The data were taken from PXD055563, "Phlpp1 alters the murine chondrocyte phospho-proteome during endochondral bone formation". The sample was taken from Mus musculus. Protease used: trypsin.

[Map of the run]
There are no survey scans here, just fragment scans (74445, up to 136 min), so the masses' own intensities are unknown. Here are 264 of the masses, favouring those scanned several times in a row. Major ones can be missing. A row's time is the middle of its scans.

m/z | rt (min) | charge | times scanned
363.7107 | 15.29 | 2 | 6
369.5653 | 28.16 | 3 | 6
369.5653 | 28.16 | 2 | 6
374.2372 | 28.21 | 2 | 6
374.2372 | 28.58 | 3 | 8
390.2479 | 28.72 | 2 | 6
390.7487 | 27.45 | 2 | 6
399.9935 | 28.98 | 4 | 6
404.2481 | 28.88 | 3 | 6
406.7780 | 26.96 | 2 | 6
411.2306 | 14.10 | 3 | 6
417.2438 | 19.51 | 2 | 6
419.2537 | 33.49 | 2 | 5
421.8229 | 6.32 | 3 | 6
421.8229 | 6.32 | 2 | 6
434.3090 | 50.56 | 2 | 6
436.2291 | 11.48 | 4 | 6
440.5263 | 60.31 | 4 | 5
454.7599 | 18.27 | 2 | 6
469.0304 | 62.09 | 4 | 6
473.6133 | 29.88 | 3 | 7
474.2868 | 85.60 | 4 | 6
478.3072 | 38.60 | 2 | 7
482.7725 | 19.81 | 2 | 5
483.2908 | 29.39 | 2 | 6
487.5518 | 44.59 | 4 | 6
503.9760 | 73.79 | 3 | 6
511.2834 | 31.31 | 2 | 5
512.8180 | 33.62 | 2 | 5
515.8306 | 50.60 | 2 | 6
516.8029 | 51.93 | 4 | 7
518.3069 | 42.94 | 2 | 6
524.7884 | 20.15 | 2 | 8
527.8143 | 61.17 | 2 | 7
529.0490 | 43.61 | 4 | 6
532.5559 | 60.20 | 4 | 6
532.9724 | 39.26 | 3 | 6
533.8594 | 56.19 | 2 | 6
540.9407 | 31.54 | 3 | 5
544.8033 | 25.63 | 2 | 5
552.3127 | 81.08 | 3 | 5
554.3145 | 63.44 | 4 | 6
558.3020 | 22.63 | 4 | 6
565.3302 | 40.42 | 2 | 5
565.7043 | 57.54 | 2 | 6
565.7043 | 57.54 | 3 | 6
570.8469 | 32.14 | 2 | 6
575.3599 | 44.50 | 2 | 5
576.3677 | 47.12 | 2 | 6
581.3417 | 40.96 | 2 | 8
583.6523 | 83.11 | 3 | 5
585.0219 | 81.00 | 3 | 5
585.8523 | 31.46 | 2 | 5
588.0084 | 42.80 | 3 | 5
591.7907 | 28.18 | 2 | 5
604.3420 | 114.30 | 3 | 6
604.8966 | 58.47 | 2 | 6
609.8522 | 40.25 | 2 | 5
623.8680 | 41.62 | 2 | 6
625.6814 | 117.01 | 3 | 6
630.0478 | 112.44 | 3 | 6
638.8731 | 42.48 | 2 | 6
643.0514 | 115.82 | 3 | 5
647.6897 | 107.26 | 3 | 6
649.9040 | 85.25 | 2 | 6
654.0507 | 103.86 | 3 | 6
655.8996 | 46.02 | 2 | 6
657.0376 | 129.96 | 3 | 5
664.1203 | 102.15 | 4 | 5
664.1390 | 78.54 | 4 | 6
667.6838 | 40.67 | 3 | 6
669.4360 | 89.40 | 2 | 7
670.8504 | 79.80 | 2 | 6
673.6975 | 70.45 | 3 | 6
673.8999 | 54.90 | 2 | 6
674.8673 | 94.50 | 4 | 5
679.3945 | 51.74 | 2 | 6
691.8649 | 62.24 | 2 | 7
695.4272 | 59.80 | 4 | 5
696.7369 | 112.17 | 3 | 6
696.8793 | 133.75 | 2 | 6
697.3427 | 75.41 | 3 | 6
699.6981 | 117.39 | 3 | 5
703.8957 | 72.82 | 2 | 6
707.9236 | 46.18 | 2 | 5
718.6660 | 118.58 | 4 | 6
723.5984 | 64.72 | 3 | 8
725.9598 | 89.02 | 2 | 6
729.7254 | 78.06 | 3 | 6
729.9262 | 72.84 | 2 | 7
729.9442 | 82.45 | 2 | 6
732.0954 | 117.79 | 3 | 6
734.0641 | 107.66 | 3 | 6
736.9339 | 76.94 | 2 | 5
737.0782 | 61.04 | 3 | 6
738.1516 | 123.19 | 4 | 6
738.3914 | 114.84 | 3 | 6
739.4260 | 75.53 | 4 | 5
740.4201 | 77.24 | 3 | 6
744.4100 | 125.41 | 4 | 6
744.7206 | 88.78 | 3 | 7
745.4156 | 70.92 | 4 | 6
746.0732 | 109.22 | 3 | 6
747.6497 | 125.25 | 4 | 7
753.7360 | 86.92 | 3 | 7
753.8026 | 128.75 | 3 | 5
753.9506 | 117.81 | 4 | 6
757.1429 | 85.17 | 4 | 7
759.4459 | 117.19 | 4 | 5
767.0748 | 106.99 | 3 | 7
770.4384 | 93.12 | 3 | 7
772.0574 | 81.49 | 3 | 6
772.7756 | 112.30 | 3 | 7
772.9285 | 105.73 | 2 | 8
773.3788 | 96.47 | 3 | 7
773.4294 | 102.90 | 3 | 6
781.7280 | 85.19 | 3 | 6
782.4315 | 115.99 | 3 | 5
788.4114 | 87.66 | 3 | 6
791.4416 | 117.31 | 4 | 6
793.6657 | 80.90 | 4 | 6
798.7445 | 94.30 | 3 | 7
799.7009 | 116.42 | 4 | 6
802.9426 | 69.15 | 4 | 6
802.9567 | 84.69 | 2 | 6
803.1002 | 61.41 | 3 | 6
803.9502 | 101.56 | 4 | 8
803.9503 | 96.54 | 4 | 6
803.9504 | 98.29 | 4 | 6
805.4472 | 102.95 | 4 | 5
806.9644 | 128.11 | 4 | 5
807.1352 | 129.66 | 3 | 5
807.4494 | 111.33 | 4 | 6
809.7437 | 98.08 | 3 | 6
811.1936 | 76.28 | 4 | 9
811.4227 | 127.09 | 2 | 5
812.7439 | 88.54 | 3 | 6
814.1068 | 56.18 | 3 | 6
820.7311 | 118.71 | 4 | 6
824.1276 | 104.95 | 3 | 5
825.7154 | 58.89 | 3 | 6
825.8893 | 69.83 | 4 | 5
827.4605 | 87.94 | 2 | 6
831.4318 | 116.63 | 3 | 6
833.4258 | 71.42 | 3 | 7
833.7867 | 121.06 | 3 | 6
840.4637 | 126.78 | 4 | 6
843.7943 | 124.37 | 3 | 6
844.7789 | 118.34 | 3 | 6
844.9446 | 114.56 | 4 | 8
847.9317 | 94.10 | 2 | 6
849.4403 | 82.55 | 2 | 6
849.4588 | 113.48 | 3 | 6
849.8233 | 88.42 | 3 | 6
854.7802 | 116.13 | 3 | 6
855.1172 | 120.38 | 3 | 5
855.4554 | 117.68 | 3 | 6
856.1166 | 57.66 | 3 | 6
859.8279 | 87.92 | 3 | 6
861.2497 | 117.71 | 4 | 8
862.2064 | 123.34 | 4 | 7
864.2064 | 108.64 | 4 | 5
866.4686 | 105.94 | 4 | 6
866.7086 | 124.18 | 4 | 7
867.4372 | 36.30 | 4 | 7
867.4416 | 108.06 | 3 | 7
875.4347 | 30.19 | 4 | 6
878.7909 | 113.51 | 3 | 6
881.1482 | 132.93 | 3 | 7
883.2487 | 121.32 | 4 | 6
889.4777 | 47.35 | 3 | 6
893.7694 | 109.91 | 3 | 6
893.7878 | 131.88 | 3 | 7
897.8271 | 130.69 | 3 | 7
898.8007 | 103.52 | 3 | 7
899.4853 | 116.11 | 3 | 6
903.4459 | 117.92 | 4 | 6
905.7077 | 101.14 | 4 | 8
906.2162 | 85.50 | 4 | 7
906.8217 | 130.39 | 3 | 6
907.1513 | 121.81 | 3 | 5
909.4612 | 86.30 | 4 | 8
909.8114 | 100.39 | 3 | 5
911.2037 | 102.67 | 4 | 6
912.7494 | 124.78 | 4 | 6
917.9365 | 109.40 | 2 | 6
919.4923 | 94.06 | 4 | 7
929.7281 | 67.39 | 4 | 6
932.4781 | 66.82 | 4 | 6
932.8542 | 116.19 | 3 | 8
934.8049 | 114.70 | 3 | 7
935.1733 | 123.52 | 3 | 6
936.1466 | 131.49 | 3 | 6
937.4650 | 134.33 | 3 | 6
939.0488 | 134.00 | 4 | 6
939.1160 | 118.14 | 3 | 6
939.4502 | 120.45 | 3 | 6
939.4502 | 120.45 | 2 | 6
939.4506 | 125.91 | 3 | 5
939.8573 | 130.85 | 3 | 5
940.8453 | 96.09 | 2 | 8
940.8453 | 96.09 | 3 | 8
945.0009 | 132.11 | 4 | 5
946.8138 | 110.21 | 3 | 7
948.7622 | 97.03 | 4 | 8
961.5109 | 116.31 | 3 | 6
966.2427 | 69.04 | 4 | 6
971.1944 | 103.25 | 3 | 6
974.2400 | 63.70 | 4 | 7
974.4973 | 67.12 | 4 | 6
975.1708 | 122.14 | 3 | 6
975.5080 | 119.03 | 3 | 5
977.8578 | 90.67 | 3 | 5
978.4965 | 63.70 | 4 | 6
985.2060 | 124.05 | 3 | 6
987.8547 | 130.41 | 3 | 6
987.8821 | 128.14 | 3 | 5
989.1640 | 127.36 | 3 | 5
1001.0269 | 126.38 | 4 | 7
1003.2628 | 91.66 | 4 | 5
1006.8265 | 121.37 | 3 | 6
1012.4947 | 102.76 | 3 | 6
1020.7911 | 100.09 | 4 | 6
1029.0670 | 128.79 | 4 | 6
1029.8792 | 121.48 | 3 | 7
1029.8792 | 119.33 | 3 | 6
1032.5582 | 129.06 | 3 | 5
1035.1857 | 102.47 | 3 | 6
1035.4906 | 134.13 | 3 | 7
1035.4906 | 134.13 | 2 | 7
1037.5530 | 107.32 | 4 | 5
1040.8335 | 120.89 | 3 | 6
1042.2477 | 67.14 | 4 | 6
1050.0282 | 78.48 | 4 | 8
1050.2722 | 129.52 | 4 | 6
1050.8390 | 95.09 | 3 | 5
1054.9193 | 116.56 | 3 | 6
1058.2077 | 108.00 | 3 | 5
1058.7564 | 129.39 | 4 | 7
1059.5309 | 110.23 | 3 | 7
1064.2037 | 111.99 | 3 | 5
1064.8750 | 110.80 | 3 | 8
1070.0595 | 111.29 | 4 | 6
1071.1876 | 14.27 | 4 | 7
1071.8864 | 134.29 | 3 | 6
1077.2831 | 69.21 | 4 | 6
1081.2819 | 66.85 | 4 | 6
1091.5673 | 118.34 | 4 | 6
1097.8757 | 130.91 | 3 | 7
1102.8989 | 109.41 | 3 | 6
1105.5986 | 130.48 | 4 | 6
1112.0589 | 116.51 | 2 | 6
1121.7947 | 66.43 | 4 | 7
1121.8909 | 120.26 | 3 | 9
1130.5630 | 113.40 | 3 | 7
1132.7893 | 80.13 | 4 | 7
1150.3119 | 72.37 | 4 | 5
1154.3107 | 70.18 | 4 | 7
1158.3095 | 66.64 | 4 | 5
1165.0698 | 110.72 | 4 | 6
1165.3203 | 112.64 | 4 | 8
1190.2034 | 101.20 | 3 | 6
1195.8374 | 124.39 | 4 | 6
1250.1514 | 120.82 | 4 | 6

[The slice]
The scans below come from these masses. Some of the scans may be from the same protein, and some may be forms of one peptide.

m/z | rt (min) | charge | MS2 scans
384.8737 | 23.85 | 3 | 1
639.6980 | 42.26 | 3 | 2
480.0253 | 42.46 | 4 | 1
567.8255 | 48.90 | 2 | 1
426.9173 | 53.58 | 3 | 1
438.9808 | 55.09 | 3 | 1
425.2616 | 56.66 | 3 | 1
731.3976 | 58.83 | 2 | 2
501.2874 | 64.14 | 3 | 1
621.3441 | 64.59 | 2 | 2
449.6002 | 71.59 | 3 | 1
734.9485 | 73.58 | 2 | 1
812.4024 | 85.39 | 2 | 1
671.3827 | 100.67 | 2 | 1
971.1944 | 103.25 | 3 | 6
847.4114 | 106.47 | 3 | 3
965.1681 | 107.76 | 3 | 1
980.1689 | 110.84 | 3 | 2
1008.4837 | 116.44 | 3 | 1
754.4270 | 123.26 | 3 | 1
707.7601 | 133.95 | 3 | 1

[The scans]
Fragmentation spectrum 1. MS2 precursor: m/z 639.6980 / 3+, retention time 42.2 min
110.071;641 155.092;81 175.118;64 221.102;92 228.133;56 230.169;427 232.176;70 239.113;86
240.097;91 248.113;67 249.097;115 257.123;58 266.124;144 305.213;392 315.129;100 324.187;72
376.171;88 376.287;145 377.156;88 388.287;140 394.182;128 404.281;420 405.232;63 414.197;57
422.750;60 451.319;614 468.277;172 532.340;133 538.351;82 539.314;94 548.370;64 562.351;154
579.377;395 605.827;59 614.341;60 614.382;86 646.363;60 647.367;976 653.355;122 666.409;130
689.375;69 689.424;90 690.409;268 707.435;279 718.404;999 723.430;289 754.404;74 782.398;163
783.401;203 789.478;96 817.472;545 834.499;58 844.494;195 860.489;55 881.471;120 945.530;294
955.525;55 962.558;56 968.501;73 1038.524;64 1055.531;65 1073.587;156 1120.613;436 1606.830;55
Putative peptide: (+304.21)-VQDAVQQHQQK(+304.21) (secure)
Identified fragments: 110.071 immonium H | 228.133 internal VQ | 257.123 internal QQ | 266.124 internal QH | 305.213 cleaved tag | 315.129 internal QDA | 376.287 a1 | 394.182 internal QQH | 404.281 b1 | 414.197 internal QDAV | 422.750 y4++ | 451.319 y1 | 532.340 b2 | 562.351 y2-NH3 | 579.377 y2 | 605.827 b8++ | 647.367 b3 | 689.424 y3-H2O | 690.409 y3-NH3 | 707.435 y3 | 718.404 b4 | 789.478 a5 | 817.472 b5 | 844.494 y4 | 945.530 b6 | 955.525 y5-NH3 | 1073.587 b7
Likely co-fragmented peptide: (+304.21)-YANEVSSHGGASK(+304.21)/3 at m/z 639.01, with 538.351 y2 | 539.314 b2 | 653.355 b3 | 666.409 y4 | 723.430 y5 | 782.398 b4 | 860.489 y6 | 881.471 b5 | 968.501 b6 | 1055.531 b7

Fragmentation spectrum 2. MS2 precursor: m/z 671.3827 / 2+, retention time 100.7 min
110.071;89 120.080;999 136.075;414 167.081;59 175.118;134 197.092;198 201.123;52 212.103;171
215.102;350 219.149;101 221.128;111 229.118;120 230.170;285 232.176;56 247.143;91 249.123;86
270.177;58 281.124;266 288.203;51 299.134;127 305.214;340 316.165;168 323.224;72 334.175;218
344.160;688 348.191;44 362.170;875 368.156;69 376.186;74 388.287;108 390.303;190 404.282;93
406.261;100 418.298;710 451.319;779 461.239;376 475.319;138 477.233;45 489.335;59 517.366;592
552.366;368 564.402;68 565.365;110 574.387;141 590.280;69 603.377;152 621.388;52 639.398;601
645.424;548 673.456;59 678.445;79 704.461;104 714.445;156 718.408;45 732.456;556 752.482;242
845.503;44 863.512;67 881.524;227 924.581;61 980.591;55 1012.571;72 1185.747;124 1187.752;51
Putative peptide: (+42.01)-ATFVELSTK(+304.21) (secure)
Identified fragments: 120.080 immonium F | 197.092 b2-H2O | 201.123 internal LS | 215.102 b2 | 219.149 internal FV-CO | 221.128 internal TF-CO | 229.118 internal VE | 247.143 internal FV | 249.123 internal TF | 305.214 cleaved tag | 334.175 a3 | 344.160 b3-H2O | 348.191 internal TFV | 362.170 b3 | 376.186 internal FVE | 451.319 y1 | 461.239 b4 | 477.233 internal TFVE | 552.366 y2 | 590.280 b5 | 621.388 y3-H2O | 639.398 y3 | 752.482 y4 | 863.512 y5-H2O | 881.524 y5 | 980.591 y6

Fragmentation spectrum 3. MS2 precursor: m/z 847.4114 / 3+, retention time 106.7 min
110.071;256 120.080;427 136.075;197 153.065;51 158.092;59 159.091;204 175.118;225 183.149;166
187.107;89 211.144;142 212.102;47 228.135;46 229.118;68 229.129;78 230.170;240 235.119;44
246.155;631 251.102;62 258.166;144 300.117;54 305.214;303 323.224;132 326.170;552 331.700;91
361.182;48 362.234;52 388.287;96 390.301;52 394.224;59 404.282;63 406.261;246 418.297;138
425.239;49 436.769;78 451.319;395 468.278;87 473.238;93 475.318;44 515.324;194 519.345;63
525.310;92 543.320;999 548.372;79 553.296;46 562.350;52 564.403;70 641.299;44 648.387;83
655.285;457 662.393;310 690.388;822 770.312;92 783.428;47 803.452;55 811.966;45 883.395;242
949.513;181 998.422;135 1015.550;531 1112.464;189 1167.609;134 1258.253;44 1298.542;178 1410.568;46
Putative peptide: (+304.21)-THFPLDVQWNDLDYMDAR (secure)
Identified fragments: 110.071 immonium H | 120.080 immonium F | 136.075 immonium Y | 158.092 y1-NH3 | 159.091 immonium W | 175.118 y1 | 183.149 internal PL-CO | 211.144 internal PL | 228.135 internal VQ | 229.118 internal LD | 229.129 y2-NH3 | 246.155 y2 | 305.214 cleaved tag | 326.170 internal PLD | 361.182 y3 | 394.224 b4++ | 406.261 b1 | 425.239 internal PLDV | 473.238 internal FPLD | 515.324 a2 | 525.310 b2-H2O | 543.320 b2 | 553.296 internal PLDVQ | 655.285 y5 | 662.393 a3 | 690.388 b3 | 770.312 y6 | 883.395 y7 | 998.422 y8 | 1015.550 b6 | 1112.464 y9 | 1298.542 y10

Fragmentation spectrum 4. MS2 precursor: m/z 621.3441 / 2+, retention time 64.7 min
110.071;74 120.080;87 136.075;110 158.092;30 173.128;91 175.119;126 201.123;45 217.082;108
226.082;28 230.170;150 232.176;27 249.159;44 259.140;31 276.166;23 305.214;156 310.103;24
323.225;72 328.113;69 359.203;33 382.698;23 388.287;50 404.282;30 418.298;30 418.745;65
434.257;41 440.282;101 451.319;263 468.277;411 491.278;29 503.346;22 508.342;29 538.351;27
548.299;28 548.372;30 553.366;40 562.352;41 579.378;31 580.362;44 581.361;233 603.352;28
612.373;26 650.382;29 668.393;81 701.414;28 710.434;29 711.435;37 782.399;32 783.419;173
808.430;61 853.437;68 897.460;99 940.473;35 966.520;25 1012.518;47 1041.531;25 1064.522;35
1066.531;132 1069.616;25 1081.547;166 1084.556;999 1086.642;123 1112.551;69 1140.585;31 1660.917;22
Putative peptide: (+304.21)-ESFNALTR (probable)
Identified fragments: 120.080 immonium F | 158.092 y1-NH3 | 175.119 y1 | 259.140 y2-NH3 | 276.166 y2 | 305.214 cleaved tag | 434.257 b1 | 782.399 b4 | 808.430 y7 | 853.437 b5 | 966.520 b6

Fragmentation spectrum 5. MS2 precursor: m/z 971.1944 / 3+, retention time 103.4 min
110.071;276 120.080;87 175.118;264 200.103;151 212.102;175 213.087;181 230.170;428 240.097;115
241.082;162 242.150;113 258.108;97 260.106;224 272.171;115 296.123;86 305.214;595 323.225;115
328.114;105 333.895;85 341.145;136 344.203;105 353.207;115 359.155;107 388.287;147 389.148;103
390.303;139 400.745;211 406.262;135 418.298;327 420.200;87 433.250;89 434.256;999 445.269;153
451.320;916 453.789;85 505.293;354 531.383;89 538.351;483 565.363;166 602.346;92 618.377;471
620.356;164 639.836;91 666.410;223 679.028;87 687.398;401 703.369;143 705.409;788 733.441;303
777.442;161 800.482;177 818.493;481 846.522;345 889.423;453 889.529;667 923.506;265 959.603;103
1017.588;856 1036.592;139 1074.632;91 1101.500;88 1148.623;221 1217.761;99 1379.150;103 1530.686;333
Putative peptide: (+304.21)-EALSLAQMQEQTLQLEQQSK(+304.21) (secure)
Identified fragments: 200.103 internal AQ | 240.097 internal QE-H2O | 242.150 internal LQ | 258.108 internal QE | 260.106 internal QM | 305.214 cleaved tag | 341.145 internal EQT-H2O | 359.155 internal EQT | 389.148 internal MQE | 406.262 a1 | 434.256 b1 | 451.320 y1 | 505.293 b2 | 538.351 y2 | 618.377 b3 | 666.410 y3 | 687.398 b4-H2O | 705.409 b4 | 777.442 y4-NH3 | 800.482 b5-H2O | 818.493 b5 | 889.529 b6 | 923.506 y5 | 1017.588 b7 | 1036.592 y6 | 1148.623 b8

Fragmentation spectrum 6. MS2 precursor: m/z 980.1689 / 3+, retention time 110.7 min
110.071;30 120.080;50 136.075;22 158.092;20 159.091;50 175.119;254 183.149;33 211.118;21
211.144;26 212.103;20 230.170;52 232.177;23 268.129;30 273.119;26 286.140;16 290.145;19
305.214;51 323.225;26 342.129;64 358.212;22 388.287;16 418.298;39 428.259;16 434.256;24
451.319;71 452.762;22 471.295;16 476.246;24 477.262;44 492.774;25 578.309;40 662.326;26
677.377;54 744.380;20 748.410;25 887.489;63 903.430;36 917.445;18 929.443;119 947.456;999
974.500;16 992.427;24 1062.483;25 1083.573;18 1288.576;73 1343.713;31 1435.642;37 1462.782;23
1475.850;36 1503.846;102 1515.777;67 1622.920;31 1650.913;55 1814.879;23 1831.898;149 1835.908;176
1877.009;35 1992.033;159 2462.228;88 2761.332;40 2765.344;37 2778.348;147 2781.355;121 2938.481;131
Putative peptide: (+304.21)-GDTVARPLFLEFPEDPSTWSVDR (secure)
Identified fragments: 120.080 immonium F | 158.092 y1-NH3 | 159.091 immonium W | 175.119 y1 | 183.149 internal PL-CO | 211.144 internal PL | 268.129 internal PST-H2O | 273.119 y2-NH3 | 286.140 internal PST | 290.145 y2 | 305.214 cleaved tag | 342.129 internal PED | 358.212 internal PLF | 428.259 internal TVAR | 452.762 b6++ | 471.295 internal PLFL | 476.246 y4 | 477.262 b2 | 492.774 b7-NH3++ | 578.309 b3 | 662.326 y5 | 677.377 b4 | 748.410 b5 | 887.489 b6-NH3 | 929.443 y8-H2O | 947.456 y8 | 1062.483 y9 | 1288.576 y11 | 1435.642 y12 | 1475.850 a11 | 1503.846 b11 | 1622.920 a12 | 1650.913 b12 | 1877.009 b14 | 1992.033 b15 | 2462.228 y21 | 2938.481 precursor

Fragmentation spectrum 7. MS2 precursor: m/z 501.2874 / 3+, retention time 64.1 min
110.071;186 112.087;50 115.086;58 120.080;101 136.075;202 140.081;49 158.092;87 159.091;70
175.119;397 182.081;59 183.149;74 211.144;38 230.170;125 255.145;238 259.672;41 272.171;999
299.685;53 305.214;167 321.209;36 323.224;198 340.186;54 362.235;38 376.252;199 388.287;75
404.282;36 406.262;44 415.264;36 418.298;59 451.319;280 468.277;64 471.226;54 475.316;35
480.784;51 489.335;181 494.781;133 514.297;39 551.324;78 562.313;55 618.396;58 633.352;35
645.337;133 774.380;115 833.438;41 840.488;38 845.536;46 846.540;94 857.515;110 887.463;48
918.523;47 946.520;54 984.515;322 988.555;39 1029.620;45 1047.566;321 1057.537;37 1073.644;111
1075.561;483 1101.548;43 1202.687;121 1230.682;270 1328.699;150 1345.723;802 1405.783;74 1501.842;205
Putative peptide: (+304.21)-GRPLEMIEPR (secure)
Identified fragments: 112.087 immonium R-NH3 | 158.092 y1-NH3 | 175.119 y1 | 255.145 y2-NH3 | 259.672 b2++ | 272.171 y2 | 299.685 b3-NH3++ | 305.214 cleaved tag | 340.186 internal PLE | 362.235 b1 | 471.226 internal PLEM | 494.781 b6++ | 514.297 y4 | 551.324 b7++ | 645.337 y5 | 774.380 y6 | 840.488 b5-NH3 | 857.515 b5 | 887.463 y7 | 984.515 y8 | 988.555 b6 | 1202.687 a8 | 1230.682 b8 | 1501.842 precursor

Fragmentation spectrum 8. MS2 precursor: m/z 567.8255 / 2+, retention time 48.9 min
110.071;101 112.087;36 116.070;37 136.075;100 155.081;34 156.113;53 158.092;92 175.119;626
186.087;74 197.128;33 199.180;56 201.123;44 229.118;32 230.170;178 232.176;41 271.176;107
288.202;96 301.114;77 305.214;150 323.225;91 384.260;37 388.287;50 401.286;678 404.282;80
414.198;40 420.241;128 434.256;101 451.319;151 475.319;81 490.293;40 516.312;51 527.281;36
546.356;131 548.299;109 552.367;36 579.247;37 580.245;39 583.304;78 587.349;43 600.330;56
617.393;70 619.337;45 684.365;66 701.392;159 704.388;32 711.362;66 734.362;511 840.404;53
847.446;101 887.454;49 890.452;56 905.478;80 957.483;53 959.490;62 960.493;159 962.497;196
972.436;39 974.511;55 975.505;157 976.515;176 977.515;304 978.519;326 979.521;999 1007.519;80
Putative peptide: (+304.21)-ENADIIR (secure)
Identified fragments: 112.087 immonium R-NH3 | 158.092 y1-NH3 | 175.119 y1 | 271.176 y2-NH3 | 288.202 y2 | 301.114 internal NAD | 305.214 cleaved tag | 384.260 y3-NH3 | 401.286 y3 | 414.198 internal NADI | 434.256 b1 | 516.312 y4 | 548.299 b2 | 587.349 y5 | 619.337 b3 | 684.365 y6-NH3 | 701.392 y6 | 734.362 b4 | 847.446 b5

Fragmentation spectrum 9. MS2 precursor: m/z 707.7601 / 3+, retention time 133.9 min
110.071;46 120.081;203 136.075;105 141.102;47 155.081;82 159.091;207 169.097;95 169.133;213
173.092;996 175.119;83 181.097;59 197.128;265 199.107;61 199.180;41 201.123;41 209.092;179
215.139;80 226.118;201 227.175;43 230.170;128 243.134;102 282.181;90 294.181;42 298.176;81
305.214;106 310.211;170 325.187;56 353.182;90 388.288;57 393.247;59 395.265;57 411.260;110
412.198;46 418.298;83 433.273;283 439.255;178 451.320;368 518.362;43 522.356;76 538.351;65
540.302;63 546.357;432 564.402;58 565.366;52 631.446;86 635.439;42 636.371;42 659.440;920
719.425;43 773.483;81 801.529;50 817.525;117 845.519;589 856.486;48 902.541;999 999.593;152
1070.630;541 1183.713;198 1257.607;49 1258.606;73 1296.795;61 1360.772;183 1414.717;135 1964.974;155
Putative peptide: (+304.21)-QLLWGPALLITPVLEPG (secure)
Identified fragments: 141.102 internal PA-CO | 155.081 y2-H2O | 159.091 immonium W | 169.097 internal PA | 169.133 internal PV-CO | 173.092 y2 | 181.097 internal TP-H2O | 197.128 internal PV | 199.107 internal TP | 199.180 internal LL-CO | 215.139 internal IT | 226.118 internal GPA | 227.175 internal LL | 243.134 internal LE | 282.181 internal PAL | 298.176 internal TPV | 305.214 cleaved tag | 310.211 internal PVL | 395.265 internal PALL | 411.260 internal ITPV | 412.198 internal WGPA | 433.273 b1 | 439.255 internal PVLE | 518.362 a2 | 546.357 b2 | 631.446 a3 | 659.440 b3 | 817.525 a4 | 845.519 b4 | 902.541 b5 | 999.593 b6 | 1070.630 b7 | 1183.713 b8 | 1296.795 b9

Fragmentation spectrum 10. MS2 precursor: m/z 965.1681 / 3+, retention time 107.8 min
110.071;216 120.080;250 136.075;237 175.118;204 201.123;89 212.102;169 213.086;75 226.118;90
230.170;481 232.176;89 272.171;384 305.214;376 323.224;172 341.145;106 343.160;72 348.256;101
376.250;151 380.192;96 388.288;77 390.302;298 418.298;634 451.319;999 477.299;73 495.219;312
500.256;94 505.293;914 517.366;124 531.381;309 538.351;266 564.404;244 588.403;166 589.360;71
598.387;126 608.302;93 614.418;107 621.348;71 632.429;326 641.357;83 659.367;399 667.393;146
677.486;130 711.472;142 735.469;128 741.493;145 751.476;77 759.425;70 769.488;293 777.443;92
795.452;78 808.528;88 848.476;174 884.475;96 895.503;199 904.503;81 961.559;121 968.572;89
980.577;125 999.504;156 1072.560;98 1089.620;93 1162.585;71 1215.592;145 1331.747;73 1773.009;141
Putative peptide: (+304.21)-AEPGPQDFSLLQAYYNQESK(+304.21) (secure)
Identified fragments: 120.080 immonium F | 136.075 immonium Y | 305.214 cleaved tag | 341.145 internal PQD | 348.256 a1 | 376.250 b1 | 380.192 internal PGPQ | 451.319 y1 | 477.299 a2 | 495.219 internal PGPQD | 505.293 b2 | 538.351 y2 | 641.357 b4-H2O | 659.367 b4 | 667.393 y3 | 777.443 y4-H2O | 795.452 y4 | 884.475 b6 | 999.504 b7 | 1072.560 y6 | 1215.592 b9-H2O
Likely co-fragmented peptide: (+304.21)-IITHPNFNGNTLDNDIMLIK(+304.21)/3 at m/z 964.54, with 531.381 b2 | 564.404 y2 | 632.429 b3 | 677.486 y3 | 769.488 b4 | 808.528 y4 | 980.577 b6

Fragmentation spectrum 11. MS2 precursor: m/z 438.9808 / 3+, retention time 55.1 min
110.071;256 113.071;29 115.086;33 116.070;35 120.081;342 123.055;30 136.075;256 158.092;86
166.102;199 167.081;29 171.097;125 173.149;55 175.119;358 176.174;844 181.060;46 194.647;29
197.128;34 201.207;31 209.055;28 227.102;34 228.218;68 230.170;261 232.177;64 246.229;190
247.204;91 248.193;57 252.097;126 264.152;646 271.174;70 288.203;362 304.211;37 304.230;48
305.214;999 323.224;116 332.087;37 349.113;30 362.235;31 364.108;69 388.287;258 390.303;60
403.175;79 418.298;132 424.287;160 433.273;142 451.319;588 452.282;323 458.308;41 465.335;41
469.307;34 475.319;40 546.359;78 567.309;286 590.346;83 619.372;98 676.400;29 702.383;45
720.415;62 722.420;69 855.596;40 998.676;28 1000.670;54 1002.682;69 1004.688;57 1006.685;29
Putative peptide: no reliable match

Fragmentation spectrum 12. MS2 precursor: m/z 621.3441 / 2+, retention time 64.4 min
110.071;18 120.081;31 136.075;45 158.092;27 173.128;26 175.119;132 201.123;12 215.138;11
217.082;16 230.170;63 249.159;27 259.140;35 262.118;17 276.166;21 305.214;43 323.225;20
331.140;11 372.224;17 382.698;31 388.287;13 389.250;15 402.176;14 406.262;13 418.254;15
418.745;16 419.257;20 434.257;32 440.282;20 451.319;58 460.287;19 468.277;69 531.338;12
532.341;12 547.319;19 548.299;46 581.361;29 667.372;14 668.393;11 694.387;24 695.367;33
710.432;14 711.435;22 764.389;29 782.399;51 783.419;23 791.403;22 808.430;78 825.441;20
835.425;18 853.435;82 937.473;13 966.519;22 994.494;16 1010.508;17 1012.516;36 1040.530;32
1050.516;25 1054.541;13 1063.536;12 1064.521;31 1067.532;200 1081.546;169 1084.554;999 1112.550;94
The same precursor as scan 4 and at about the same time. Recurring here: scan 4's b1, b4, b5, b6, y1, y2 and y7.
Putative peptide: (+304.21)-ESFNALTR (secure)
Identified fragments: 120.081 immonium F | 158.092 y1-NH3 | 175.119 y1 | 259.140 y2-NH3 | 276.166 y2 | 305.214 cleaved tag | 372.224 y3-NH3 | 389.250 y3 | 406.262 a1 | 434.257 b1 | 460.287 y4 | 764.389 b4-H2O | 782.399 b4 | 791.403 y7-NH3 | 808.430 y7 | 825.441 a5 | 835.425 b5-H2O | 853.435 b5 | 966.519 b6

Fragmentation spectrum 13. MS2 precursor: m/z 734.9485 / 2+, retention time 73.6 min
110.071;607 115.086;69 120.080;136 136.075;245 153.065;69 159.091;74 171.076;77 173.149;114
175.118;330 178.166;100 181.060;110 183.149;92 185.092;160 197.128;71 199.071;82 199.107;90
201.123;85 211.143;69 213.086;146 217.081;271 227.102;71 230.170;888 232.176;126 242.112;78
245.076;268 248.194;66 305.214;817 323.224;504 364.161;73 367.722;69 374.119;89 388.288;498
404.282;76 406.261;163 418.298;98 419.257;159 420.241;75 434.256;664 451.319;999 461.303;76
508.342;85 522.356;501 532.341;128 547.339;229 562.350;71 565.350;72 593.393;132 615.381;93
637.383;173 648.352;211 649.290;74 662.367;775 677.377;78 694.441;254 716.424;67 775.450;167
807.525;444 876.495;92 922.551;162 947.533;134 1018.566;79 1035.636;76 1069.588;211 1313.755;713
Putative peptide: (+304.21)-ELN(+0.98)ITAAK(+304.21) (secure)
Identified fragments: 305.214 cleaved tag | 406.261 a1 | 434.256 b1 | 451.319 y1 | 522.356 y2 | 547.339 b2 | 593.393 y3 | 662.367 b3 | 694.441 y4 | 775.450 b4 | 807.525 y5 | 876.495 b5 | 922.551 y6 | 947.533 b6 | 1018.566 b7 | 1035.636 y7

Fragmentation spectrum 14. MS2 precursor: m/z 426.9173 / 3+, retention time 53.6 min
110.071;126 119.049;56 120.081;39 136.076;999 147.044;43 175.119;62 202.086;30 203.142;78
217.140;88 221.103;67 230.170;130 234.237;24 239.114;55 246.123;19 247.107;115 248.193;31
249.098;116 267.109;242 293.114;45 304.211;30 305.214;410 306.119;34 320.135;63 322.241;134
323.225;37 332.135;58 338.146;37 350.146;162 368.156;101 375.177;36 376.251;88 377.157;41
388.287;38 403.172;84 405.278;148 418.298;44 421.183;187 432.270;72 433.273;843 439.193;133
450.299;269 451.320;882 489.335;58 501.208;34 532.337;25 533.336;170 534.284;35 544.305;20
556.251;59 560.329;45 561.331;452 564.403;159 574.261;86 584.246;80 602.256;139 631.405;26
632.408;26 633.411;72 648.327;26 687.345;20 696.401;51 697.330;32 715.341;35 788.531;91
Putative peptide: EHTAYLIK(+304.21) (secure)
Identified fragments: 110.071 immonium H | 136.076 immonium Y | 239.114 a2 | 249.098 b2-H2O | 267.109 b2 | 305.214 cleaved tag | 350.146 b3-H2O | 368.156 b3 | 421.183 b4-H2O | 439.193 b4 | 451.320 y1 | 564.403 y2 | 574.261 a5 | 584.246 b5-H2O | 602.256 b5 | 687.345 a6 | 697.330 b6-H2O | 715.341 b6

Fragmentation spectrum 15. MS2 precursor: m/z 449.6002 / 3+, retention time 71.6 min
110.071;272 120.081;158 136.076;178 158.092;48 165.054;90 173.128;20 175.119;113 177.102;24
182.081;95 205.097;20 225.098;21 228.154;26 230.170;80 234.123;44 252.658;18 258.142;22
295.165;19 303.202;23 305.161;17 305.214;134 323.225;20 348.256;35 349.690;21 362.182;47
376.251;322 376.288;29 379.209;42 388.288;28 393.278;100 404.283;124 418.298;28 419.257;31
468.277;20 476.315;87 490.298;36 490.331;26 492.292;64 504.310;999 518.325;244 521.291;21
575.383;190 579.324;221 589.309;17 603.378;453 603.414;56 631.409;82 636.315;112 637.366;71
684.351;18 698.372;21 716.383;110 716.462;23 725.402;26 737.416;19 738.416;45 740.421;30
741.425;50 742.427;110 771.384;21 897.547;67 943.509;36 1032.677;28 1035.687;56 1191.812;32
Putative peptide: (+304.21)-VNIHSIGFR (secure)
Identified fragments: 110.071 immonium H | 120.081 immonium F | 158.092 y1-NH3 | 175.119 y1 | 177.102 internal GF-CO | 205.097 internal GF | 225.098 internal HS | 258.142 internal SIG | 305.161 y2-NH3 | 305.214 cleaved tag | 349.690 y6-H2O++ | 362.182 y3-NH3 | 376.288 a1 | 379.209 y3 | 404.283 b1 | 490.331 a2 | 492.292 y4 | 518.325 b2 | 579.324 y5 | 603.414 a3 | 631.409 b3 | 698.372 y6-H2O | 716.383 y6 | 943.509 y8

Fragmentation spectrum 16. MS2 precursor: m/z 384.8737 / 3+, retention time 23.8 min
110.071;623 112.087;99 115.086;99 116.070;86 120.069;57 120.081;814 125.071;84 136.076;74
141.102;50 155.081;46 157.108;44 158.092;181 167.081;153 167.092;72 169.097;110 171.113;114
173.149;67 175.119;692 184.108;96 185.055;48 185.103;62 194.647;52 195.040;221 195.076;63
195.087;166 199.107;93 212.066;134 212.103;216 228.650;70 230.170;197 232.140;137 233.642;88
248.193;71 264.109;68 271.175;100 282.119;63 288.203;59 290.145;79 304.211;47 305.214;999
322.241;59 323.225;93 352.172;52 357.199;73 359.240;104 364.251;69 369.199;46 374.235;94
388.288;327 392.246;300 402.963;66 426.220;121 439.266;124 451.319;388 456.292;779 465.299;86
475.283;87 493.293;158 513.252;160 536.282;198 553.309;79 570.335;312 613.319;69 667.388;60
Putative peptide: (+304.21)-STFSGHGR (secure)
Identified fragments: 110.071 immonium H | 112.087 immonium R-NH3 | 120.081 immonium F | 157.108 y1-H2O | 158.092 y1-NH3 | 175.119 y1 | 185.103 y3++ | 232.140 y2 | 264.109 internal SGH-H2O | 282.119 internal SGH | 305.214 cleaved tag | 352.172 y3-NH3 | 364.251 a1 | 369.199 y3 | 392.246 b1 | 426.220 y4 | 465.299 a2 | 475.283 b2-H2O | 493.293 b2 | 513.252 y5

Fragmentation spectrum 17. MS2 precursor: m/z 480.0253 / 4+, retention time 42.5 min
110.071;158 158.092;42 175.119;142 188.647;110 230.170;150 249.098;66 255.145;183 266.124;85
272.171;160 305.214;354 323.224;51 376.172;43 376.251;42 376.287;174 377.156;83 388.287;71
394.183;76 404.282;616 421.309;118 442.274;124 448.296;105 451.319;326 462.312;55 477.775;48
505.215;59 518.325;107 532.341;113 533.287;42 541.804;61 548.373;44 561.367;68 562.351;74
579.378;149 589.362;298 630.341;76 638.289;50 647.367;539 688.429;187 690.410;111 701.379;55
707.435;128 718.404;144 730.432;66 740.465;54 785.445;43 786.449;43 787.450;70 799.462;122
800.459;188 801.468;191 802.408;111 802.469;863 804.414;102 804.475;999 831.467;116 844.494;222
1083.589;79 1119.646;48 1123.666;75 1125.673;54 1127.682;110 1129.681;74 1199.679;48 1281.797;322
Same neutral mass as scan 1, at another charge and at about the same time. The peaks in common include scan 1's b1, b2, b3, b4, y1, y2, y3 and y4.
Putative peptide: (+304.21)-VQDAVQQHQQK(+304.21) (secure)
Identified fragments: 110.071 immonium H | 305.214 cleaved tag | 376.287 a1 | 394.183 internal QQH | 404.282 b1 | 451.319 y1 | 532.341 b2 | 561.367 y2-H2O | 562.351 y2-NH3 | 579.378 y2 | 630.341 b3-NH3 | 647.367 b3 | 690.410 y3-NH3 | 701.379 b4-NH3 | 707.435 y3 | 718.404 b4 | 799.462 b5-H2O | 844.494 y4 | 1083.589 y6-NH3 | 1199.679 y7

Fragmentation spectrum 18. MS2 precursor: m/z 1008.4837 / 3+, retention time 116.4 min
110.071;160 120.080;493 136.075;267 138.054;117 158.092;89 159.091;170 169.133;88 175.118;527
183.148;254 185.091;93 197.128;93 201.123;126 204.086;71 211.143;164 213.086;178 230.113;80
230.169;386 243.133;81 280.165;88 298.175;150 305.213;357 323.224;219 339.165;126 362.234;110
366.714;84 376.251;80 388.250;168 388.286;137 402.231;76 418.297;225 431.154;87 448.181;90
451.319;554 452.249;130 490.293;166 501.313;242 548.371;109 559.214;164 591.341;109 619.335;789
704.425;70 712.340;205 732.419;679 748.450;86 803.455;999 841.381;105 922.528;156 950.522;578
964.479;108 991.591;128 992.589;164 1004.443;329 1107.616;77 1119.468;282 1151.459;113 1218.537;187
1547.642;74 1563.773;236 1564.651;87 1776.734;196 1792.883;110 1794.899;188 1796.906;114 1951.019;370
Putative peptide: (+304.21)-GQELAFPLSPDW(+31.99)QVDYESYTWR (probable)
Identified fragments: 120.080 immonium F | 136.075 immonium Y | 158.092 y1-NH3 | 159.091 immonium W | 175.118 y1 | 183.148 internal PL-CO | 185.091 internal SP | 201.123 internal LS | 211.143 internal PL | 213.086 internal PD | 243.133 internal EL | 280.165 internal PLS-H2O | 298.175 internal PLS | 305.213 cleaved tag | 362.234 b1 | 431.154 internal PDW(+31.99) | 490.293 b2 | 559.214 internal PDW(+31.99)Q | 591.341 a3 | 619.335 b3 | 704.425 a4 | 712.340 y5 | 732.419 b4 | 803.455 b5 | 841.381 y6 | 922.528 a6 | 950.522 b6 | 1004.443 y7 | 1119.468 y8 | 1218.537 y9 | 1547.642 y11-NH3 | 1564.651 y11 | 1776.734 y13

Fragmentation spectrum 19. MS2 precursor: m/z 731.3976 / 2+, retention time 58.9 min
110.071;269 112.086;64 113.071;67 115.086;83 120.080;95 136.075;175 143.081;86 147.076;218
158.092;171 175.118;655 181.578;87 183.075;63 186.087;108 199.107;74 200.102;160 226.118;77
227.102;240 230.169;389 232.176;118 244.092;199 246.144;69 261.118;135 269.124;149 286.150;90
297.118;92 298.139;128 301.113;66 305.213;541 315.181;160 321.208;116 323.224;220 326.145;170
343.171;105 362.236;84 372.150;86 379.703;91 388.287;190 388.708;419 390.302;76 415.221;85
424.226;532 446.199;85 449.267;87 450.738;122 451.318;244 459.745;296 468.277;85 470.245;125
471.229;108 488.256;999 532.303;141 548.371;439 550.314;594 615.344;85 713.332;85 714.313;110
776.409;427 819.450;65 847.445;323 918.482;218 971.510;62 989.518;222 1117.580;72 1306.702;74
Putative peptide: (+304.21)-GSTPEAAAQVVQ (secure)
Identified fragments: 147.076 y1 | 246.144 y2 | 298.139 internal PEA | 305.213 cleaved tag | 362.236 b1 | 449.267 b2 | 532.303 b3-H2O | 550.314 b3 | 615.344 y6 | 776.409 b5 | 819.450 a6 | 847.445 b6 | 918.482 b7 | 971.510 b8-H2O | 989.518 b8 | 1117.580 b9

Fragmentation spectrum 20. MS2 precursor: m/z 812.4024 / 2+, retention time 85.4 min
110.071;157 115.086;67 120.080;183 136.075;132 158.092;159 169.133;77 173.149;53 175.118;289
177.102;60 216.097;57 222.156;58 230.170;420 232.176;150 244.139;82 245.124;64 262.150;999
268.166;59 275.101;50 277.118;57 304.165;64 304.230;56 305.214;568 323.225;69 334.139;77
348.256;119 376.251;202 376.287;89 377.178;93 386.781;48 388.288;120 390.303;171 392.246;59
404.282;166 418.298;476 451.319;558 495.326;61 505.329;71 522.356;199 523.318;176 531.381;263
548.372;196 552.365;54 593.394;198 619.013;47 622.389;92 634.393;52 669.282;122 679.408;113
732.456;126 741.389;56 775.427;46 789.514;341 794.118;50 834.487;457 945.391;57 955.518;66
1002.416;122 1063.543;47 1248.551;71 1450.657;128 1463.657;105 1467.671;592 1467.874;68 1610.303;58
Putative peptide: (+304.21)-AFVGFEYEDSR (secure)
Identified fragments: 120.080 immonium F | 136.075 immonium Y | 158.092 y1-NH3 | 175.118 y1 | 244.139 y2-H2O | 245.124 y2-NH3 | 262.150 y2 | 304.165 internal FVG | 305.214 cleaved tag | 334.139 internal GFE | 348.256 a1 | 376.251 b1 | 377.178 y3 | 495.326 a2 | 523.318 b2 | 622.389 b3 | 669.282 y5 | 679.408 b4 | 945.391 y7 | 955.518 b6 | 1002.416 y8 | 1248.551 y10

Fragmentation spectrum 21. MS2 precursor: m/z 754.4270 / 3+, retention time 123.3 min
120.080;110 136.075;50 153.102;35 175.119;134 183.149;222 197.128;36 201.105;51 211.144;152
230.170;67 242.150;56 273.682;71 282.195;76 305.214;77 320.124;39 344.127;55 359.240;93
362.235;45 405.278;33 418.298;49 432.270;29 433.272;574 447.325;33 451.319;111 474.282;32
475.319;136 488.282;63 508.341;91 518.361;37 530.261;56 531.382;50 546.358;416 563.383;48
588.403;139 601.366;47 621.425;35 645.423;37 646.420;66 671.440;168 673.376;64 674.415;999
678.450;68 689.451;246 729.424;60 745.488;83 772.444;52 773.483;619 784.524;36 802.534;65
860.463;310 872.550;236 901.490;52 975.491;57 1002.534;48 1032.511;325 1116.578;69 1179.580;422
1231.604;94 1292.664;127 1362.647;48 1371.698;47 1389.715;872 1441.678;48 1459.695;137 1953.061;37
Putative peptide: (+304.21)-QLQVVPLFGDMQIELAR (secure)
Identified fragments: 120.080 immonium F | 175.119 y1 | 183.149 internal PL-CO | 197.128 internal VP | 211.144 internal PL | 242.150 internal LQ | 305.214 cleaved tag | 320.124 internal FGD | 359.240 y3 | 405.278 a1 | 433.272 b1 | 488.282 y4 | 518.361 a2 | 530.261 internal PLFGD | 546.358 b2 | 601.366 y5 | 646.420 a3 | 674.415 b3 | 729.424 y6 | 745.488 a4 | 773.483 b4 | 860.463 y7 | 872.550 b5 | 975.491 y8 | 1032.511 y9 | 1179.580 y10 | 1292.664 y11 | 1371.698 y12-H2O | 1389.715 y12

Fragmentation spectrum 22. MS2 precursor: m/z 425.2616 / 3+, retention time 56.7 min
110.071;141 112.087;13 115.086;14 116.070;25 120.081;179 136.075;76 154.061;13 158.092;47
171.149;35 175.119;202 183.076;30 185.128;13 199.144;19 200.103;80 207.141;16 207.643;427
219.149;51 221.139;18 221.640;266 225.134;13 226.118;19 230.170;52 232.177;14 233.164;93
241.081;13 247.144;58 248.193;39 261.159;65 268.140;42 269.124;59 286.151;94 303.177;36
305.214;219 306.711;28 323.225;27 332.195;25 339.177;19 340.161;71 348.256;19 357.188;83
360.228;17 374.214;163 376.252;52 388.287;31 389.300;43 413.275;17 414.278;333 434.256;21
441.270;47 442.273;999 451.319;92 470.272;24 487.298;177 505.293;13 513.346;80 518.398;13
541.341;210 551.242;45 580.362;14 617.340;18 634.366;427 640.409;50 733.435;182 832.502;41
Putative peptide: (+304.21)-HVVFIAQR (secure)
Identified fragments: 110.071 immonium H | 112.087 immonium R-NH3 | 120.081 immonium F | 158.092 y1-NH3 | 171.149 internal VV-CO | 175.119 y1 | 185.128 internal IA | 199.144 internal VV | 200.103 internal AQ | 219.149 internal VF-CO | 221.640 b1++ | 233.164 internal FI-CO | 247.144 internal VF | 261.159 internal FI | 286.151 y2-NH3 | 303.177 y2 | 305.214 cleaved tag | 332.195 internal FIA | 357.188 y3-NH3 | 360.228 internal VFI | 374.214 y3 | 414.278 a1 | 442.273 b1 | 470.272 y4-NH3 | 487.298 y4 | 513.346 a2 | 541.341 b2 | 617.340 y5-NH3 | 634.366 y5 | 640.409 b3 | 733.435 y6 | 832.502 y7

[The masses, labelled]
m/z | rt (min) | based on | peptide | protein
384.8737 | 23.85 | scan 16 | (+304.21)-STFSGHGR | Gaa
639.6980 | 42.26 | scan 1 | (+304.21)-VQDAVQQHQQK(+304.21) | Atad3a
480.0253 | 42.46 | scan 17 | (+304.21)-VQDAVQQHQQK(+304.21) | Atad3a
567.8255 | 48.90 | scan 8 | (+304.21)-ENADIIR | Atad3a
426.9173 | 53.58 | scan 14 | EHTAYLIK(+304.21) | Uqcrc1
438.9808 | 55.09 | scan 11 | unknown | -
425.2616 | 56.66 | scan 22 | (+304.21)-HVVFIAQR | Rps7
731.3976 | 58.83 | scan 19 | (+304.21)-GSTPEAAAQVVQ | Eef1g
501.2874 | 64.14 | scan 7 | (+304.21)-GRPLEMIEPR | Rps16
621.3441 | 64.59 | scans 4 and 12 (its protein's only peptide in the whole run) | (+304.21)-ESFNALTR | Fgd4 (rests on one peptide)
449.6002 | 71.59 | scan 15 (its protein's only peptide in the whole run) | (+304.21)-VNIHSIGFR | Lgals8 (rests on one peptide)
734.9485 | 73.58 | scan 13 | (+304.21)-ELN(+0.98)ITAAK(+304.21) | Rps7
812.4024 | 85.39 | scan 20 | (+304.21)-AFVGFEYEDSR | Smg8
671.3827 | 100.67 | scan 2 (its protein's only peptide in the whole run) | (+42.01)-ATFVELSTK(+304.21) | Akr1b7 (or a close relative) (rests on one peptide)
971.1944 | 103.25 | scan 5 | (+304.21)-EALSLAQMQEQTLQLEQQSK(+304.21) | Atad3a
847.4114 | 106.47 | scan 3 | (+304.21)-THFPLDVQWNDLDYMDAR | Gaa
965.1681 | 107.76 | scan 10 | (+304.21)-AEPGPQDFSLLQAYYNQESK(+304.21) | Smg8
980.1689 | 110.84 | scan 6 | (+304.21)-GDTVARPLFLEFPEDPSTWSVDR | Gaa
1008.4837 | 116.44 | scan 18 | (+304.21)-GQELAFPLSPDW(+31.99)QVDYESYTWR | Eef1g
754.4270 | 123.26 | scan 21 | (+304.21)-QLQVVPLFGDMQIELAR | Cyfip1 (or a close relative)
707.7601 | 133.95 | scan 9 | (+304.21)-QLLWGPALLITPVLEPG | Gaa

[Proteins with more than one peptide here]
- Scans 1, 5, 8 and 17: 3 peptides of ATPase family AAA domain-containing protein 3A (Atad3a, Q925I1). These scans cover residues 72-91, 201-207 and 557-567 of its 591 residues.
- Scans 3, 6, 9 and 16: 4 peptides of Lysosomal alpha-glucosidase (Gaa, P70699). These scans cover residues 394-411, 601-608 and 720-759 of its 953 residues.
- Scans 10 and 20: 2 peptides of Nonsense-mediated mRNA decay factor SMG8 (Smg8, Q8VE18). These scans cover residues 128-147 and 845-855 of its 991 residues.
- Scans 13 and 22: 2 peptides of Small ribosomal subunit protein eS7 (Rps7, P62082). These scans cover residues 42-49 and 91-98 of its 194 residues.
- Scans 18 and 19: 2 peptides of Elongation factor 1-gamma (Eef1g, Q9D8N0). These scans cover residues 86-97 and 379-400 of its 437 residues.